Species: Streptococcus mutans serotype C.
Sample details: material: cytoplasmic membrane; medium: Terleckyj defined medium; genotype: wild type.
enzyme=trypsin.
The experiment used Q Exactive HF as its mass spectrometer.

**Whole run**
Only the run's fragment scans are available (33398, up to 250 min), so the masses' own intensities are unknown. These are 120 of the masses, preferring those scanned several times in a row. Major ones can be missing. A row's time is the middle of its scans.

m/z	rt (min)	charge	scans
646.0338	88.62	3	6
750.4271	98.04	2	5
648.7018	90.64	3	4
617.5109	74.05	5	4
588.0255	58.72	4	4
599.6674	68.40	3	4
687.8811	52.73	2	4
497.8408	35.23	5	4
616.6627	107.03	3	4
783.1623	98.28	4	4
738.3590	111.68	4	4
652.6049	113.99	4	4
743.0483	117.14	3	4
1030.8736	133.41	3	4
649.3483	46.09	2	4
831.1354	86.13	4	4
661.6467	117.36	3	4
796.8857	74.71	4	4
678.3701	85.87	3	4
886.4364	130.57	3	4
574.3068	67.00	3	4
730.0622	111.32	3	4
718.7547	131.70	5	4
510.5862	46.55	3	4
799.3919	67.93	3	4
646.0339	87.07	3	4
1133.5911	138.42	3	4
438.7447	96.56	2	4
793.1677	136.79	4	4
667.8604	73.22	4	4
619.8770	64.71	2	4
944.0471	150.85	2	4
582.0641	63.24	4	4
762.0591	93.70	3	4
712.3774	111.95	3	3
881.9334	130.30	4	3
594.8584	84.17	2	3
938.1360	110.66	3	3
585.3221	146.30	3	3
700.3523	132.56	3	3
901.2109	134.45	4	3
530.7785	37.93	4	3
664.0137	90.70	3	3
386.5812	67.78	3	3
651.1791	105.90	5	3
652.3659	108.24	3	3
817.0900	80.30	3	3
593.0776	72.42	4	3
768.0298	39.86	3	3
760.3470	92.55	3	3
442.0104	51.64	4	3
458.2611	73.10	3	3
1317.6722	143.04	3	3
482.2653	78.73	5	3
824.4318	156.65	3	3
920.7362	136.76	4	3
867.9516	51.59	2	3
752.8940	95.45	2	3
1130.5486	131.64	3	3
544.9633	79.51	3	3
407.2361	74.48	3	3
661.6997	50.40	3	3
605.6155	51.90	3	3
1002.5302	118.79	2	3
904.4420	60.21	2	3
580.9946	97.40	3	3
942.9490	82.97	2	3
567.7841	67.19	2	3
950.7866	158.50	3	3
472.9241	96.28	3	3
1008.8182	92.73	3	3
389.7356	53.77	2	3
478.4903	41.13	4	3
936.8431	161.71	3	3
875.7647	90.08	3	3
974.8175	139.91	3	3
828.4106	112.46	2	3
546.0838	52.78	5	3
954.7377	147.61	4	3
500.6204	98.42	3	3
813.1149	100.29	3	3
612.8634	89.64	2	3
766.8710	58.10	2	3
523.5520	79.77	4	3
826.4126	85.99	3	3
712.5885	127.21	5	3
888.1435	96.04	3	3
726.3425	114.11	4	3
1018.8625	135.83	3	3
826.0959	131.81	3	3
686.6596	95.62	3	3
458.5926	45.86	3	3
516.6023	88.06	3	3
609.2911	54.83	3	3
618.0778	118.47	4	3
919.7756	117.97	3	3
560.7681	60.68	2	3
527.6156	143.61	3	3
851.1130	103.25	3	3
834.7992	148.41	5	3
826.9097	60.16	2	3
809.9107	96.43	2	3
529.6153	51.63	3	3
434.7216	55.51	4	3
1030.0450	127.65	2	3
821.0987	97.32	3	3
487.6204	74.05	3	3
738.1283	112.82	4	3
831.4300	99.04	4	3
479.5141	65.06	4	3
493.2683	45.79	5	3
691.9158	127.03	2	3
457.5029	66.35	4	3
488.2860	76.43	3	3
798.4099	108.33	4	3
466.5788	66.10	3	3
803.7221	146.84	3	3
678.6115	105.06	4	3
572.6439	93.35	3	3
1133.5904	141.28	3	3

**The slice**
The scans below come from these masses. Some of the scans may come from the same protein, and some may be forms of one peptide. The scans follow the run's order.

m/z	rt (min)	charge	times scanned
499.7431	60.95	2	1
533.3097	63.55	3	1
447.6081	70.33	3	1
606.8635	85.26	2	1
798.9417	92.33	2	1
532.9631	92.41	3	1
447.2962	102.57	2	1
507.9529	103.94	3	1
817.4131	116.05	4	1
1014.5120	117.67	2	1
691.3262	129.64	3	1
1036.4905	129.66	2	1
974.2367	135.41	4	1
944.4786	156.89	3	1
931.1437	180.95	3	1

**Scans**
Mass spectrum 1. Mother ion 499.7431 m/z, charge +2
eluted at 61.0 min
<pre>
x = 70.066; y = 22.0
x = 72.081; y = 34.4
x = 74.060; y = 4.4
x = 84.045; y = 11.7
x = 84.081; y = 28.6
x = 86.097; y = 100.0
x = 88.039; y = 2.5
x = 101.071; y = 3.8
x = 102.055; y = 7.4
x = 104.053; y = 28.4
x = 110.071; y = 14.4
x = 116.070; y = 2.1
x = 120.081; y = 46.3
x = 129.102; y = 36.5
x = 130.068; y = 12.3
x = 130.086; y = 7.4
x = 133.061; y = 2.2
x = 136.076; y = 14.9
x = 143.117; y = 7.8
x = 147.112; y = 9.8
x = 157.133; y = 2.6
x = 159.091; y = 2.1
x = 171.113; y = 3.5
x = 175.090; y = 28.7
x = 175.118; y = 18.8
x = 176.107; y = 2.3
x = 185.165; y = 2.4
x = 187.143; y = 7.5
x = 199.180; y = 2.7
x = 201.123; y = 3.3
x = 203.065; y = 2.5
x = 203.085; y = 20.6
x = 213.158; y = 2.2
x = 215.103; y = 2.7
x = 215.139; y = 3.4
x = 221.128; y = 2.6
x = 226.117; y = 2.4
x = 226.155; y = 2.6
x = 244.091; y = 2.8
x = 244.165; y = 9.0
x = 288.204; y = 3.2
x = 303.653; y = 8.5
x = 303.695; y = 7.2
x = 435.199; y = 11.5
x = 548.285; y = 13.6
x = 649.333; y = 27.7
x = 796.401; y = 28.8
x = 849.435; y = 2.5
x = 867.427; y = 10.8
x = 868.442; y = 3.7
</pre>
Ion assignments: 74.060 is imm(T), 84.045 is imm(E-H2O), 86.097 is imm(L/I), 102.055 is imm(E), 104.053 is imm(M), 120.081 is imm(F), 175.090 is a2, 175.118 is y1, 187.143 is int. TI-CO, 203.085 is b2, 215.139 is int. TI, 435.199 is y3, 548.285 is y4, 649.333 is y5, 796.401 is y6, 849.435 is y7-H2O
Interpretation: MAFTIMER, probability 99%
Protein: DNA polymerase III PolC-type (polC, Q8DWE0)

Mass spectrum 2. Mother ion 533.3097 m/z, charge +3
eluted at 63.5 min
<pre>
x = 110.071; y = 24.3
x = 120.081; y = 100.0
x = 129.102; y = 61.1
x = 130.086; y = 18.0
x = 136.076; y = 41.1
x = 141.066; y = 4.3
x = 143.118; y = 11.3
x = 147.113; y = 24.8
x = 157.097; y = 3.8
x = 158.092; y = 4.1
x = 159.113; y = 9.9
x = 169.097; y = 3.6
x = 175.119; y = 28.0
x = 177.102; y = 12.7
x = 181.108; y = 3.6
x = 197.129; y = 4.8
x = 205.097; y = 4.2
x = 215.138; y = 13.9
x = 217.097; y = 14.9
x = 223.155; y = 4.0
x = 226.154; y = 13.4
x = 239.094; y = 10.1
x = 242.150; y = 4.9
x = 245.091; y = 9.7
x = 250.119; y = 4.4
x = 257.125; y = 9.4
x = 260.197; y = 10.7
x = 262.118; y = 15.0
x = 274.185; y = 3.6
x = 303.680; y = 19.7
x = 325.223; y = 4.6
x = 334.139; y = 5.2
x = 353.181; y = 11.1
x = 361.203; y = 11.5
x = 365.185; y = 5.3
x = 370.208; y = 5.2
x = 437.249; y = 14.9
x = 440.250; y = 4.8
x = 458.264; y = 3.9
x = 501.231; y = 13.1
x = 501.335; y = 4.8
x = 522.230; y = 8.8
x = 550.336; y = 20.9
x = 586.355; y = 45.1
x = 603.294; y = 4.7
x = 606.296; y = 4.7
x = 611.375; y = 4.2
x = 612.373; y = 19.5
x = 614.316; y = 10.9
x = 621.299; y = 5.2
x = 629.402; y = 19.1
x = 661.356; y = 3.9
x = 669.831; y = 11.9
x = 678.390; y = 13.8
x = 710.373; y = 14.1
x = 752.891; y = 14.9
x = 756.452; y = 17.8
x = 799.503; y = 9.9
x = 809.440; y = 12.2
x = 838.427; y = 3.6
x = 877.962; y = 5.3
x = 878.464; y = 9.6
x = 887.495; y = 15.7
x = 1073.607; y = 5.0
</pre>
Ion assignments: 129.102 is y1-H2O, 130.086 is y1-NH3, 147.113 is y1, 215.138 is a2, 260.197 is y2, 501.335 is y4, 612.373 is y5-NH3, 629.402 is y5, 661.356 is b12-NH3²⁺, 678.390 is y12²⁺, 710.373 is b6-H2O, 799.503 is y7, 838.427 is b8-H2O
Interpretation: ELIKDEAGIQQIIK, probability 90%
Protein: DNA polymerase III PolC-type (polC, Q8DWE0)

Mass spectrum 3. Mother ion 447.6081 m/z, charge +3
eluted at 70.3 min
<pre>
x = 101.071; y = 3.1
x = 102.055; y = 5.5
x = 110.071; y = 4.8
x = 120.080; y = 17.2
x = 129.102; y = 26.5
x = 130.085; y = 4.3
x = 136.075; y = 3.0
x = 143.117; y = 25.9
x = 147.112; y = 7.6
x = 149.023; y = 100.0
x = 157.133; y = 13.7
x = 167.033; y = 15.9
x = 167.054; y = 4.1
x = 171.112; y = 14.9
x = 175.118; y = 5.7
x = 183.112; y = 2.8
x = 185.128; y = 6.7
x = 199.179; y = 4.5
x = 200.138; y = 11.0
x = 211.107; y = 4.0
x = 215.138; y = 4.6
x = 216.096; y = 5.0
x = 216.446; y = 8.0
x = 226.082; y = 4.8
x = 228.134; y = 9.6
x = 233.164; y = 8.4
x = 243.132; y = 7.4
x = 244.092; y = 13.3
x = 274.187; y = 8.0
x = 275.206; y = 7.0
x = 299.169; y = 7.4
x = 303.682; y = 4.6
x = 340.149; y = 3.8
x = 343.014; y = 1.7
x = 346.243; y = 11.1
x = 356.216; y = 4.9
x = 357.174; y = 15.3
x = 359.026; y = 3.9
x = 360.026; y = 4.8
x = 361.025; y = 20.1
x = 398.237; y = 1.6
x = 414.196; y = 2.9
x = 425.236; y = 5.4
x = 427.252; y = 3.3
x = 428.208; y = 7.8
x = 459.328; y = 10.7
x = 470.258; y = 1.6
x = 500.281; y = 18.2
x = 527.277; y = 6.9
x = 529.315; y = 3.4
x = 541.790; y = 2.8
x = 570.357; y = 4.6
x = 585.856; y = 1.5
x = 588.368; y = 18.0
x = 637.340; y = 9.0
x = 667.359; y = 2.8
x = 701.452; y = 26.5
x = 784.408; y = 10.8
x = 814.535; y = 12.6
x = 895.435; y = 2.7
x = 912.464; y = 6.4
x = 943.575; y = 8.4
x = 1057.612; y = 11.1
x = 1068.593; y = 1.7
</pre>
Ion assignments: 102.055 is imm(E), 129.102 is y1-H2O, 130.085 is y1-NH3, 143.117 is a2, 147.112 is y1, 171.112 is b2, 275.206 is y2, 299.169 is int. ALN, 346.243 is y3, 356.216 is int. EII, 357.174 is int. LNE, 398.237 is b4, 427.252 is int. IEIA, 459.328 is y4, 470.258 is int. LNEI, 527.277 is b5, 529.315 is y9²⁺, 570.357 is y5-H2O, 585.856 is y10²⁺, 588.368 is y5, 701.452 is y6, 814.535 is y7, 943.575 is y8, 1057.612 is y9
Interpretation: VALNEIIEIAKK, probability 99%
Protein: Transcription antitermination protein NusB (nusB, Q8DSE9)
Probable co-eluting peptide: IFGIQFHPEVR (3+, m/z 448.25): 175.118 is y1, 274.187 is y2, 500.281 is y4, 637.340 is y5, 784.408 is y6, 912.464 is y7

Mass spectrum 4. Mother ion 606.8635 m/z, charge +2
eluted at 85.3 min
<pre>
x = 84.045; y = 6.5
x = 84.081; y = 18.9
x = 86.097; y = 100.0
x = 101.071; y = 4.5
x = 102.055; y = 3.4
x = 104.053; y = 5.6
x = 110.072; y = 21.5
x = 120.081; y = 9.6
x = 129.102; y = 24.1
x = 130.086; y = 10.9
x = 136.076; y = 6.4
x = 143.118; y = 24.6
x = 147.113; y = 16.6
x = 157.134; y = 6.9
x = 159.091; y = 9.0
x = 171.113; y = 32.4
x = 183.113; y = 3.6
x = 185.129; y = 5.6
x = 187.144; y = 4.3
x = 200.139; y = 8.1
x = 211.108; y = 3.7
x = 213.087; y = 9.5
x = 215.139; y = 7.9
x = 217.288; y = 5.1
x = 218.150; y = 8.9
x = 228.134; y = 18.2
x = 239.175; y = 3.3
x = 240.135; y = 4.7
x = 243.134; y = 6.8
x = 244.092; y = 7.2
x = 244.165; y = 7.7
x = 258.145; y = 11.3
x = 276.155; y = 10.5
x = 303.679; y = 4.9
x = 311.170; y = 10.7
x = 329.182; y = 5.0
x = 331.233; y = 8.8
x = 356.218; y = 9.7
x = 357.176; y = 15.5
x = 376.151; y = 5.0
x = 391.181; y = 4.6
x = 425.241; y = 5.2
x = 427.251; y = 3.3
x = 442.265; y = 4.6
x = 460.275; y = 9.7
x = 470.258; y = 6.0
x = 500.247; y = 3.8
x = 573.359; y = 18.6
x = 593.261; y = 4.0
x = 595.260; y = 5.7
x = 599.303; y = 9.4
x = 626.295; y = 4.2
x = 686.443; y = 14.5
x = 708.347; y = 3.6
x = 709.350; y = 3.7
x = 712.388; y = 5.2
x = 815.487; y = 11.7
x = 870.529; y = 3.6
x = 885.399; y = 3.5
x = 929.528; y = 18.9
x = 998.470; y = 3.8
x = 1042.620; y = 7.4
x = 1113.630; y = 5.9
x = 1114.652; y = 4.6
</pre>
Relative to scan 3, the neutral mass is about 128.09 Da lighter. The peaks in common include that scan's b2 and y1. Shifted by that mass: scan 3's y3 to 218.150 (y2 here), y4 to 331.233 (y3 here), y5 to 460.275 (y4 here), y6 to 573.359 (y5 here), y7 to 686.443 (y6 here).
Ion assignments: 84.045 is imm(E-H2O), 84.081 is imm(K-NH3), 86.097 is imm(L/I), 102.055 is imm(E), 129.102 is y1-H2O, 130.086 is y1-NH3, 143.118 is a2, 147.113 is y1, 157.134 is int. AL-CO, 171.113 is b2, 185.129 is int. AL, 200.139 is y2-H2O, 215.139 is int. EI-CO, 218.150 is y2, 228.134 is int. LN, 243.134 is int. EI, 244.092 is int. NE, 331.233 is y3, 356.218 is int. EII, 357.176 is int. LNE, 427.251 is int. IEIA, 442.265 is y4-H2O, 460.275 is y4, 470.258 is int. LNEI, 573.359 is y5, 686.443 is y6, 815.487 is y7, 929.528 is y8, 1042.620 is y9
Interpretation: VALNEIIEIAK, probability 99%
Protein: Transcription antitermination protein NusB (nusB, Q8DSE9)

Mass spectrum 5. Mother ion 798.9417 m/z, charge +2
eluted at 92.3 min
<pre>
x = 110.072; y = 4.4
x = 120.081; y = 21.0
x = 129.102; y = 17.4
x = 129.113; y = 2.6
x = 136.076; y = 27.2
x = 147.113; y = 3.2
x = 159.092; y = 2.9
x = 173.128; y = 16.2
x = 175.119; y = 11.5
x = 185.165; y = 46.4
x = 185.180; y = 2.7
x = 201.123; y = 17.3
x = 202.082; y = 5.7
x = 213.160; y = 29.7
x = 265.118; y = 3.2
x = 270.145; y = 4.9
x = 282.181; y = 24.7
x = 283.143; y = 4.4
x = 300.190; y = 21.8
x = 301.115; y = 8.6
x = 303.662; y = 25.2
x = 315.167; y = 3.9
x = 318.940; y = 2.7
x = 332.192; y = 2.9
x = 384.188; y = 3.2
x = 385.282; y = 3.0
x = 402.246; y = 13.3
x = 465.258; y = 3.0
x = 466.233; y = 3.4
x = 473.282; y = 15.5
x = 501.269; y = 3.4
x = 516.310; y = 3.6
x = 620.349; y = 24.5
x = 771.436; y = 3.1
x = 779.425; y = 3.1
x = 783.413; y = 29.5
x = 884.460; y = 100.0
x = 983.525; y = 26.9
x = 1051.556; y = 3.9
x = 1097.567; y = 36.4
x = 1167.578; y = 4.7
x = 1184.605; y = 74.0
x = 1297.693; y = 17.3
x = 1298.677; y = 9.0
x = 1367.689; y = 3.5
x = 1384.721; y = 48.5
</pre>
Ion assignments: 120.081 is imm(F), 129.113 is imm(R), 136.076 is imm(Y), 173.128 is int. SL-CO, 175.119 is y1, 185.165 is a2, 201.123 is int. SL, 202.082 is int. SN, 213.160 is b2, 265.118 is int. TY, 282.181 is b3-H2O, 300.190 is b3, 315.167 is int. LSN, 402.246 is y4, 473.282 is y5, 620.349 is y6, 783.413 is y7, 884.460 is y8, 983.525 is y9, 1097.567 is y10, 1167.578 is y11-NH3, 1184.605 is y11, 1297.693 is y12, 1367.689 is y13-NH3, 1384.721 is y13
Interpretation: LVSLSNVTYFAGVAR, probability 99%
Protein: DNA polymerase III PolC-type (polC, Q8DWE0)

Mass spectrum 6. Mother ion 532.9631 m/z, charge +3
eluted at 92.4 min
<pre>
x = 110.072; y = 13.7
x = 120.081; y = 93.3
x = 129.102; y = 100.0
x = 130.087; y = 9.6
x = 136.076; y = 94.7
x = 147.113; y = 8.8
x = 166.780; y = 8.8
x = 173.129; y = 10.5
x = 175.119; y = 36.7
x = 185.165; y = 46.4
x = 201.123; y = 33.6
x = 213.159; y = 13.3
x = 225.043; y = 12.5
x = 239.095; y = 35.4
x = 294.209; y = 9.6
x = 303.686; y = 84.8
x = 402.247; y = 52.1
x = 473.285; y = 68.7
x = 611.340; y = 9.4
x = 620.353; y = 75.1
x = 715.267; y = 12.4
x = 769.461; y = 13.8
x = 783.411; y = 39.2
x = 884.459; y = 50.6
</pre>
Same neutral mass as scan 5, in a different charge state and at about the same time. Recurring here: scan 5's b2, y1, y4, y5, y6, y7 and y8.
Ion assignments: 120.081 is imm(F), 136.076 is imm(Y), 173.129 is int. SL-CO, 175.119 is y1, 185.165 is a2, 201.123 is int. SL, 213.159 is b2, 402.247 is y4, 473.285 is y5, 620.353 is y6, 783.411 is y7, 884.459 is y8
Interpretation: LVSLSNVTYFAGVAR, probability 99%
Protein: DNA polymerase III PolC-type (polC, Q8DWE0)

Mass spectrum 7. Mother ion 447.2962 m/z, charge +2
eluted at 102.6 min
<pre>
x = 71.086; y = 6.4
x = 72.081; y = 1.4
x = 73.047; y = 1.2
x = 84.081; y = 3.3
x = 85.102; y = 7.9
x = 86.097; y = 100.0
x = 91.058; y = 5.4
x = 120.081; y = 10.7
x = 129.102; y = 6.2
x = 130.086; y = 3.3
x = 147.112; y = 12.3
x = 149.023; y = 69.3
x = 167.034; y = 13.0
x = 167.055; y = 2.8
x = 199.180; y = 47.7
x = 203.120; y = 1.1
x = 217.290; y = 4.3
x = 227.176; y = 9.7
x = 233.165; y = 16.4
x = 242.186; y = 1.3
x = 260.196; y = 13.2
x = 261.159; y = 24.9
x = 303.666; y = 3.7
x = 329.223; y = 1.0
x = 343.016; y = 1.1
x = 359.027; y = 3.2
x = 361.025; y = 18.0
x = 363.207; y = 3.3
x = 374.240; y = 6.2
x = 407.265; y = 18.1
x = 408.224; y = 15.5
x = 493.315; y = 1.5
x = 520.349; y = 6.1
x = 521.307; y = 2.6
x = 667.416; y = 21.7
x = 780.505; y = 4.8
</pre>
Ion assignments: 84.081 is imm(K-NH3), 86.097 is imm(L/I), 120.081 is imm(F), 129.102 is y1-H2O, 130.086 is y1-NH3, 147.112 is y1, 199.180 is a2, 227.176 is b2, 233.165 is int. LF-CO, 242.186 is y2-H2O, 260.196 is y2, 261.159 is int. LF, 374.240 is b3, 407.265 is y3, 408.224 is int. FIF, 520.349 is y4, 521.307 is int. LFIF, 667.416 is y5, 780.505 is y6
Interpretation: LLFIFLK, probability 99%
Protein: DNA polymerase III PolC-type (polC, Q8DWE0)

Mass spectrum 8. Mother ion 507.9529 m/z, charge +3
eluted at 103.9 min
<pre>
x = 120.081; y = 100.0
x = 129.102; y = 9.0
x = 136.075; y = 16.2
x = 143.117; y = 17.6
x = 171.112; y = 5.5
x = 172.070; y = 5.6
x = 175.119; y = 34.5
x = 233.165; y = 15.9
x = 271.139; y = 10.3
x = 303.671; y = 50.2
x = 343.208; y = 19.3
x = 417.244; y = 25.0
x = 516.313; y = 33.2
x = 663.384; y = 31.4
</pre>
Ion assignments: 120.081 is imm(F), 172.070 is int. NG, 175.119 is y1, 233.165 is a2, 271.139 is int. NGV, 417.244 is y3, 516.313 is y4, 663.384 is y5
Interpretation: FINGVLSQFVLER, probability 90%
Protein: Transcription antitermination protein NusB (nusB, Q8DSE9)

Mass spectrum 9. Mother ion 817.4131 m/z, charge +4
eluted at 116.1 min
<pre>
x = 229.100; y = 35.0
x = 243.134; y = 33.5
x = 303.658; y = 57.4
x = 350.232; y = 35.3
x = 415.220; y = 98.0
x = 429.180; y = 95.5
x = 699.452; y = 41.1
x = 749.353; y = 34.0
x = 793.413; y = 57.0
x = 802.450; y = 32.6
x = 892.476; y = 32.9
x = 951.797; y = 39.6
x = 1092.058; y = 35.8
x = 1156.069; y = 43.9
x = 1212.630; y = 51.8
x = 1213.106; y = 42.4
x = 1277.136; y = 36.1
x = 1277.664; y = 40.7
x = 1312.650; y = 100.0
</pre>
Ion assignments: 229.100 is int. PM, 243.134 is int. EI, 415.220 is b4, 429.180 is int. PMAE, 793.413 is y6, 892.476 is y7, 1156.069 is y19²⁺, 1212.630 is y20²⁺, 1277.136 is y21²⁺, 1312.650 is y22²⁺
Interpretation: AEITPMAEIETEENRITFEGLVFDVERK, probability 90%
Protein: DNA polymerase III PolC-type (polC, Q8DWE0)

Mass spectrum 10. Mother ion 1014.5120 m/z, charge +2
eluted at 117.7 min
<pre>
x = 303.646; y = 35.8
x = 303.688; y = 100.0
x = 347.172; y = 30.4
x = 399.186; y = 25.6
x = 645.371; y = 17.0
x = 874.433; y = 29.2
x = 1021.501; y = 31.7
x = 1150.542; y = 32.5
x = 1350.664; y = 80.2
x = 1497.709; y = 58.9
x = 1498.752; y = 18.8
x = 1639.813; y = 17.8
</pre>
Ion assignments: 347.172 is b3, 645.371 is y6, 874.433 is y9, 1021.501 is y10, 1150.542 is y11, 1350.664 is y13, 1497.709 is b14
Interpretation: AFQALFSLEFGGDNLTAAR, probability 90%
Protein: Transcription antitermination protein NusB (nusB, Q8DSE9)

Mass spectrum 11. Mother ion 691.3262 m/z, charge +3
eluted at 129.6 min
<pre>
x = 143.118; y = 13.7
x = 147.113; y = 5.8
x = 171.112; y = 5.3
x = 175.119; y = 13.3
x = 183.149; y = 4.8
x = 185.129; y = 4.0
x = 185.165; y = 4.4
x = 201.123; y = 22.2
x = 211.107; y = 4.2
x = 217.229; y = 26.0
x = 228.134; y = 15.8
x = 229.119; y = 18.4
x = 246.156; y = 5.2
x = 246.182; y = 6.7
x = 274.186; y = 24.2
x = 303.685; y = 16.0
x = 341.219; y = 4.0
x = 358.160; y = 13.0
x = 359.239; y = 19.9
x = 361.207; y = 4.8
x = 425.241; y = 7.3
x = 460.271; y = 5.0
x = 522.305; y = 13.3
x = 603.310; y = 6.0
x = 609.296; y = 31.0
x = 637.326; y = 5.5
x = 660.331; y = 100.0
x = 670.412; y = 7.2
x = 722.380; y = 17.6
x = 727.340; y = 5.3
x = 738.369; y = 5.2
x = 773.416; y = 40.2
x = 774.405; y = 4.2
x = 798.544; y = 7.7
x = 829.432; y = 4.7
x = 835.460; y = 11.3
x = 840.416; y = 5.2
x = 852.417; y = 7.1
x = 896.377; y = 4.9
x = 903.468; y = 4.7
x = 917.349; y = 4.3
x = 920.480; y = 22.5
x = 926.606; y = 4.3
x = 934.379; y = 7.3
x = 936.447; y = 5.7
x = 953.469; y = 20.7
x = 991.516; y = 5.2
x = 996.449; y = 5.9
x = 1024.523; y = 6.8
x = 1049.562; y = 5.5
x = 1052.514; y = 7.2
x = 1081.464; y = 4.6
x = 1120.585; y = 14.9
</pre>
Ion assignments: 175.119 is y1, 246.156 is y2, 358.160 is int. LDE, 359.239 is y3, 603.310 is y5, 660.331 is y6, 773.416 is y7, 903.468 is y8-NH3, 917.349 is b8-NH3, 920.480 is y8, 934.379 is b8, 991.516 is y9, 1081.464 is b9, 1120.585 is y10-H2O
Interpretation: TTNEMLDEFAFLGEDLAR, probability 99%
Protein: DNA polymerase III PolC-type (polC, Q8DWE0)

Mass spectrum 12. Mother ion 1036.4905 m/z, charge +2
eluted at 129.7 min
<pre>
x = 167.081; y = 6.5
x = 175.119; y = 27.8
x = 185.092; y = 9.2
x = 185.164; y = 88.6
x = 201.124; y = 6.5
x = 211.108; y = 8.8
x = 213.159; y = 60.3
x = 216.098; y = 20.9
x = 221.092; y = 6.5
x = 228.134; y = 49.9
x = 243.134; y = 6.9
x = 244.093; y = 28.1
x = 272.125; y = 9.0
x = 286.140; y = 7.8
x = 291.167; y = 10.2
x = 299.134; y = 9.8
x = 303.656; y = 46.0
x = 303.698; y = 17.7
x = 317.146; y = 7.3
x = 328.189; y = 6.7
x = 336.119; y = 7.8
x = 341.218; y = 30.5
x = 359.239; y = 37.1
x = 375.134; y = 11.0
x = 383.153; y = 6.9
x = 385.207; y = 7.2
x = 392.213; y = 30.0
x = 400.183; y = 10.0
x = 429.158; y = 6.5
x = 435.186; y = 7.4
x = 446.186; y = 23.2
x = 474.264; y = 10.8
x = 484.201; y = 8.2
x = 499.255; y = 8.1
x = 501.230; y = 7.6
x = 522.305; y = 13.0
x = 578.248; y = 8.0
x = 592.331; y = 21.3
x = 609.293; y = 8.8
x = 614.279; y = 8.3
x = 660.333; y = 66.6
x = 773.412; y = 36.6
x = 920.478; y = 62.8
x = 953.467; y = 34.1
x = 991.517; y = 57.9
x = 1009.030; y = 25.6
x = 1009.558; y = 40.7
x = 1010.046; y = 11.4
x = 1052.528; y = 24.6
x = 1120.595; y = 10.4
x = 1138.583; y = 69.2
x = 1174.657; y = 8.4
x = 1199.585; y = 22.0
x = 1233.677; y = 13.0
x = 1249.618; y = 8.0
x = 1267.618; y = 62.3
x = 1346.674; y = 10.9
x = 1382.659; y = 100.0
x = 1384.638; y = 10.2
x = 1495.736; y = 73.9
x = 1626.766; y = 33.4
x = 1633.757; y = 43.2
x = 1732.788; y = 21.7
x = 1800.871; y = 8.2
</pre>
The same neutral mass as scan 11, in a different charge state and at about the same time. Shared peaks include scan 11's y1, y3, y6, y7, y8 and y9.
Ion assignments: 175.119 is y1, 185.092 is b2-H2O, 216.098 is int. TN, 244.093 is int. NE, 299.134 is b3-H2O, 317.146 is b3, 359.239 is y3, 375.134 is int. NEM, 429.158 is b4-NH3, 446.186 is b4, 474.264 is y4, 660.333 is y6, 773.412 is y7, 920.478 is y8, 991.517 is y9, 1138.583 is y10, 1249.618 is y11-H2O, 1267.618 is y11, 1382.659 is y12, 1495.736 is y13, 1626.766 is y14
Interpretation: TTNEMLDEFAFLGEDLAR, probability 99%
Protein: DNA polymerase III PolC-type (polC, Q8DWE0)

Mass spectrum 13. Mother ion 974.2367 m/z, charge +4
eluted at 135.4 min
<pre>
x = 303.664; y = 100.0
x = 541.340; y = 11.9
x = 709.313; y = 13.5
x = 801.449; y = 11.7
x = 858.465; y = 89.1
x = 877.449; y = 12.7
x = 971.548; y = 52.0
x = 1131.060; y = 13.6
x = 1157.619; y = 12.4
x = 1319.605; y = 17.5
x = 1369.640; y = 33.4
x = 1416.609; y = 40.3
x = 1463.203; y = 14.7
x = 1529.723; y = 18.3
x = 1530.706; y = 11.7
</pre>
Ion assignments: 801.449 is y7, 858.465 is y8, 877.449 is y16²⁺, 971.548 is y9, 1157.619 is y10, 1319.605 is b25²⁺, 1416.609 is b13, 1529.723 is b14
Interpretation: GMVDETHPTTFAELLQLSGLSHGTDVWLGNAQDLIK, probability 60%
Protein: DNA polymerase III PolC-type (polC, Q8DWE0), if the peptide is right

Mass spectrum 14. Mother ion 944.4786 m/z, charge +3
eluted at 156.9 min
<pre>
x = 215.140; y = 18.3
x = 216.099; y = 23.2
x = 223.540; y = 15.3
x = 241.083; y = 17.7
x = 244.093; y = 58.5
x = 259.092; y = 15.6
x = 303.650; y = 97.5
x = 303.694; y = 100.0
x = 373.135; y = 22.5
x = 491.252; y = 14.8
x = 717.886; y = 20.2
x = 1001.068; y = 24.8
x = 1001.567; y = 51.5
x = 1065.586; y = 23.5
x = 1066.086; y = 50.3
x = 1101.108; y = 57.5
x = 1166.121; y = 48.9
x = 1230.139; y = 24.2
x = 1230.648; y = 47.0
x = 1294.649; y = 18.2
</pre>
Ion assignments: 216.099 is a2, 244.093 is b2, 373.135 is b3, 491.252 is y3, 1001.068 is y17²⁺, 1001.567 is y17²⁺ isotope, 1065.586 is y18²⁺, 1066.086 is y18²⁺ isotope, 1101.108 is y19²⁺, 1230.139 is y21²⁺, 1230.648 is y21²⁺ isotope, 1294.649 is y22²⁺
Interpretation: NEEEEAELPLFLLTLIQGVSDC[Carbamidomethyl]RR, probability 90%
Protein: Transcription antitermination protein NusB (nusB, Q8DSE9)

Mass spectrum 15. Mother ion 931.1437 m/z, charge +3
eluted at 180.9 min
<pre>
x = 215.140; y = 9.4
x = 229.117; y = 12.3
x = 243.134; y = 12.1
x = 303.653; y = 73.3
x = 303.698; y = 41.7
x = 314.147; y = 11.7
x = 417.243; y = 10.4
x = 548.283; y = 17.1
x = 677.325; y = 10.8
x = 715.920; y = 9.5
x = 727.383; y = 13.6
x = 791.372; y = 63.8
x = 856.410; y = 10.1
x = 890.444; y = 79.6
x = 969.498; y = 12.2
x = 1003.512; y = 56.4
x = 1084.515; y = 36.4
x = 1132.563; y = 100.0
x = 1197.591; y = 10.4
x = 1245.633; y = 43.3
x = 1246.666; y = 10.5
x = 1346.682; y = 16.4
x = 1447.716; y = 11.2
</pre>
Ion assignments: 215.140 is int. TL, 229.117 is int. VE, 243.134 is int. EI, 417.243 is y3, 548.283 is y4, 677.325 is y5, 727.383 is b7, 791.372 is y6, 856.410 is b8, 890.444 is y7, 969.498 is b9, 1003.512 is y8, 1084.515 is b10, 1132.563 is y9, 1197.591 is b11, 1245.633 is y10, 1346.682 is y11, 1447.716 is y12
Interpretation: INQASNVEIDLFTTLEIVNEMLER, probability 99%
Protein: DNA polymerase III PolC-type (polC, Q8DWE0)

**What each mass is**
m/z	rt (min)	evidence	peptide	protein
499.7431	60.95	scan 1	MAFTIMER	polC
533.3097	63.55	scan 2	ELIKDEAGIQQIIK	polC
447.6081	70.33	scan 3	VALNEIIEIAKK	nusB
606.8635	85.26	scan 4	VALNEIIEIAK	nusB
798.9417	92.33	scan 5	LVSLSNVTYFAGVAR	polC
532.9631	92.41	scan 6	LVSLSNVTYFAGVAR	polC
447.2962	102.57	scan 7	LLFIFLK	polC
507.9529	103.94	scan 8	FINGVLSQFVLER	nusB
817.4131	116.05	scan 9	AEITPMAEIETEENRITFEGLVFDVERK	polC
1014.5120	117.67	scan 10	AFQALFSLEFGGDNLTAAR	nusB
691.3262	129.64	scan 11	TTNEMLDEFAFLGEDLAR	polC
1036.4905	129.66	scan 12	TTNEMLDEFAFLGEDLAR	polC
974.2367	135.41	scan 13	GMVDETHPTTFAELLQLSGLSHGTDVWLGNAQDLIK (uncertain)	polC, if the peptide is right
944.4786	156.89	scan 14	NEEEEAELPLFLLTLIQGVSDC[Carbamidomethyl]RR	nusB
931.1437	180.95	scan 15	INQASNVEIDLFTTLEIVNEMLER	polC

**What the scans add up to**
- Scans 1, 2, 5, 6, 7, 9, 11, 12 and 15: 7 peptides of DNA polymerase III PolC-type (polC, Q8DWE0). These scans cover residues 227-254, 580-586, 634-648, 709-722, 787-804, 1238-1245 and 1349-1372 of its 1465 residues. Scan 13 may belong here too.
- Scans 3, 4, 8, 10 and 14: 5 peptides of Transcription antitermination protein NusB (nusB, Q8DSE9). These scans cover residues 16-34, 42-65, 109-120 and 129-141 of its 142 residues.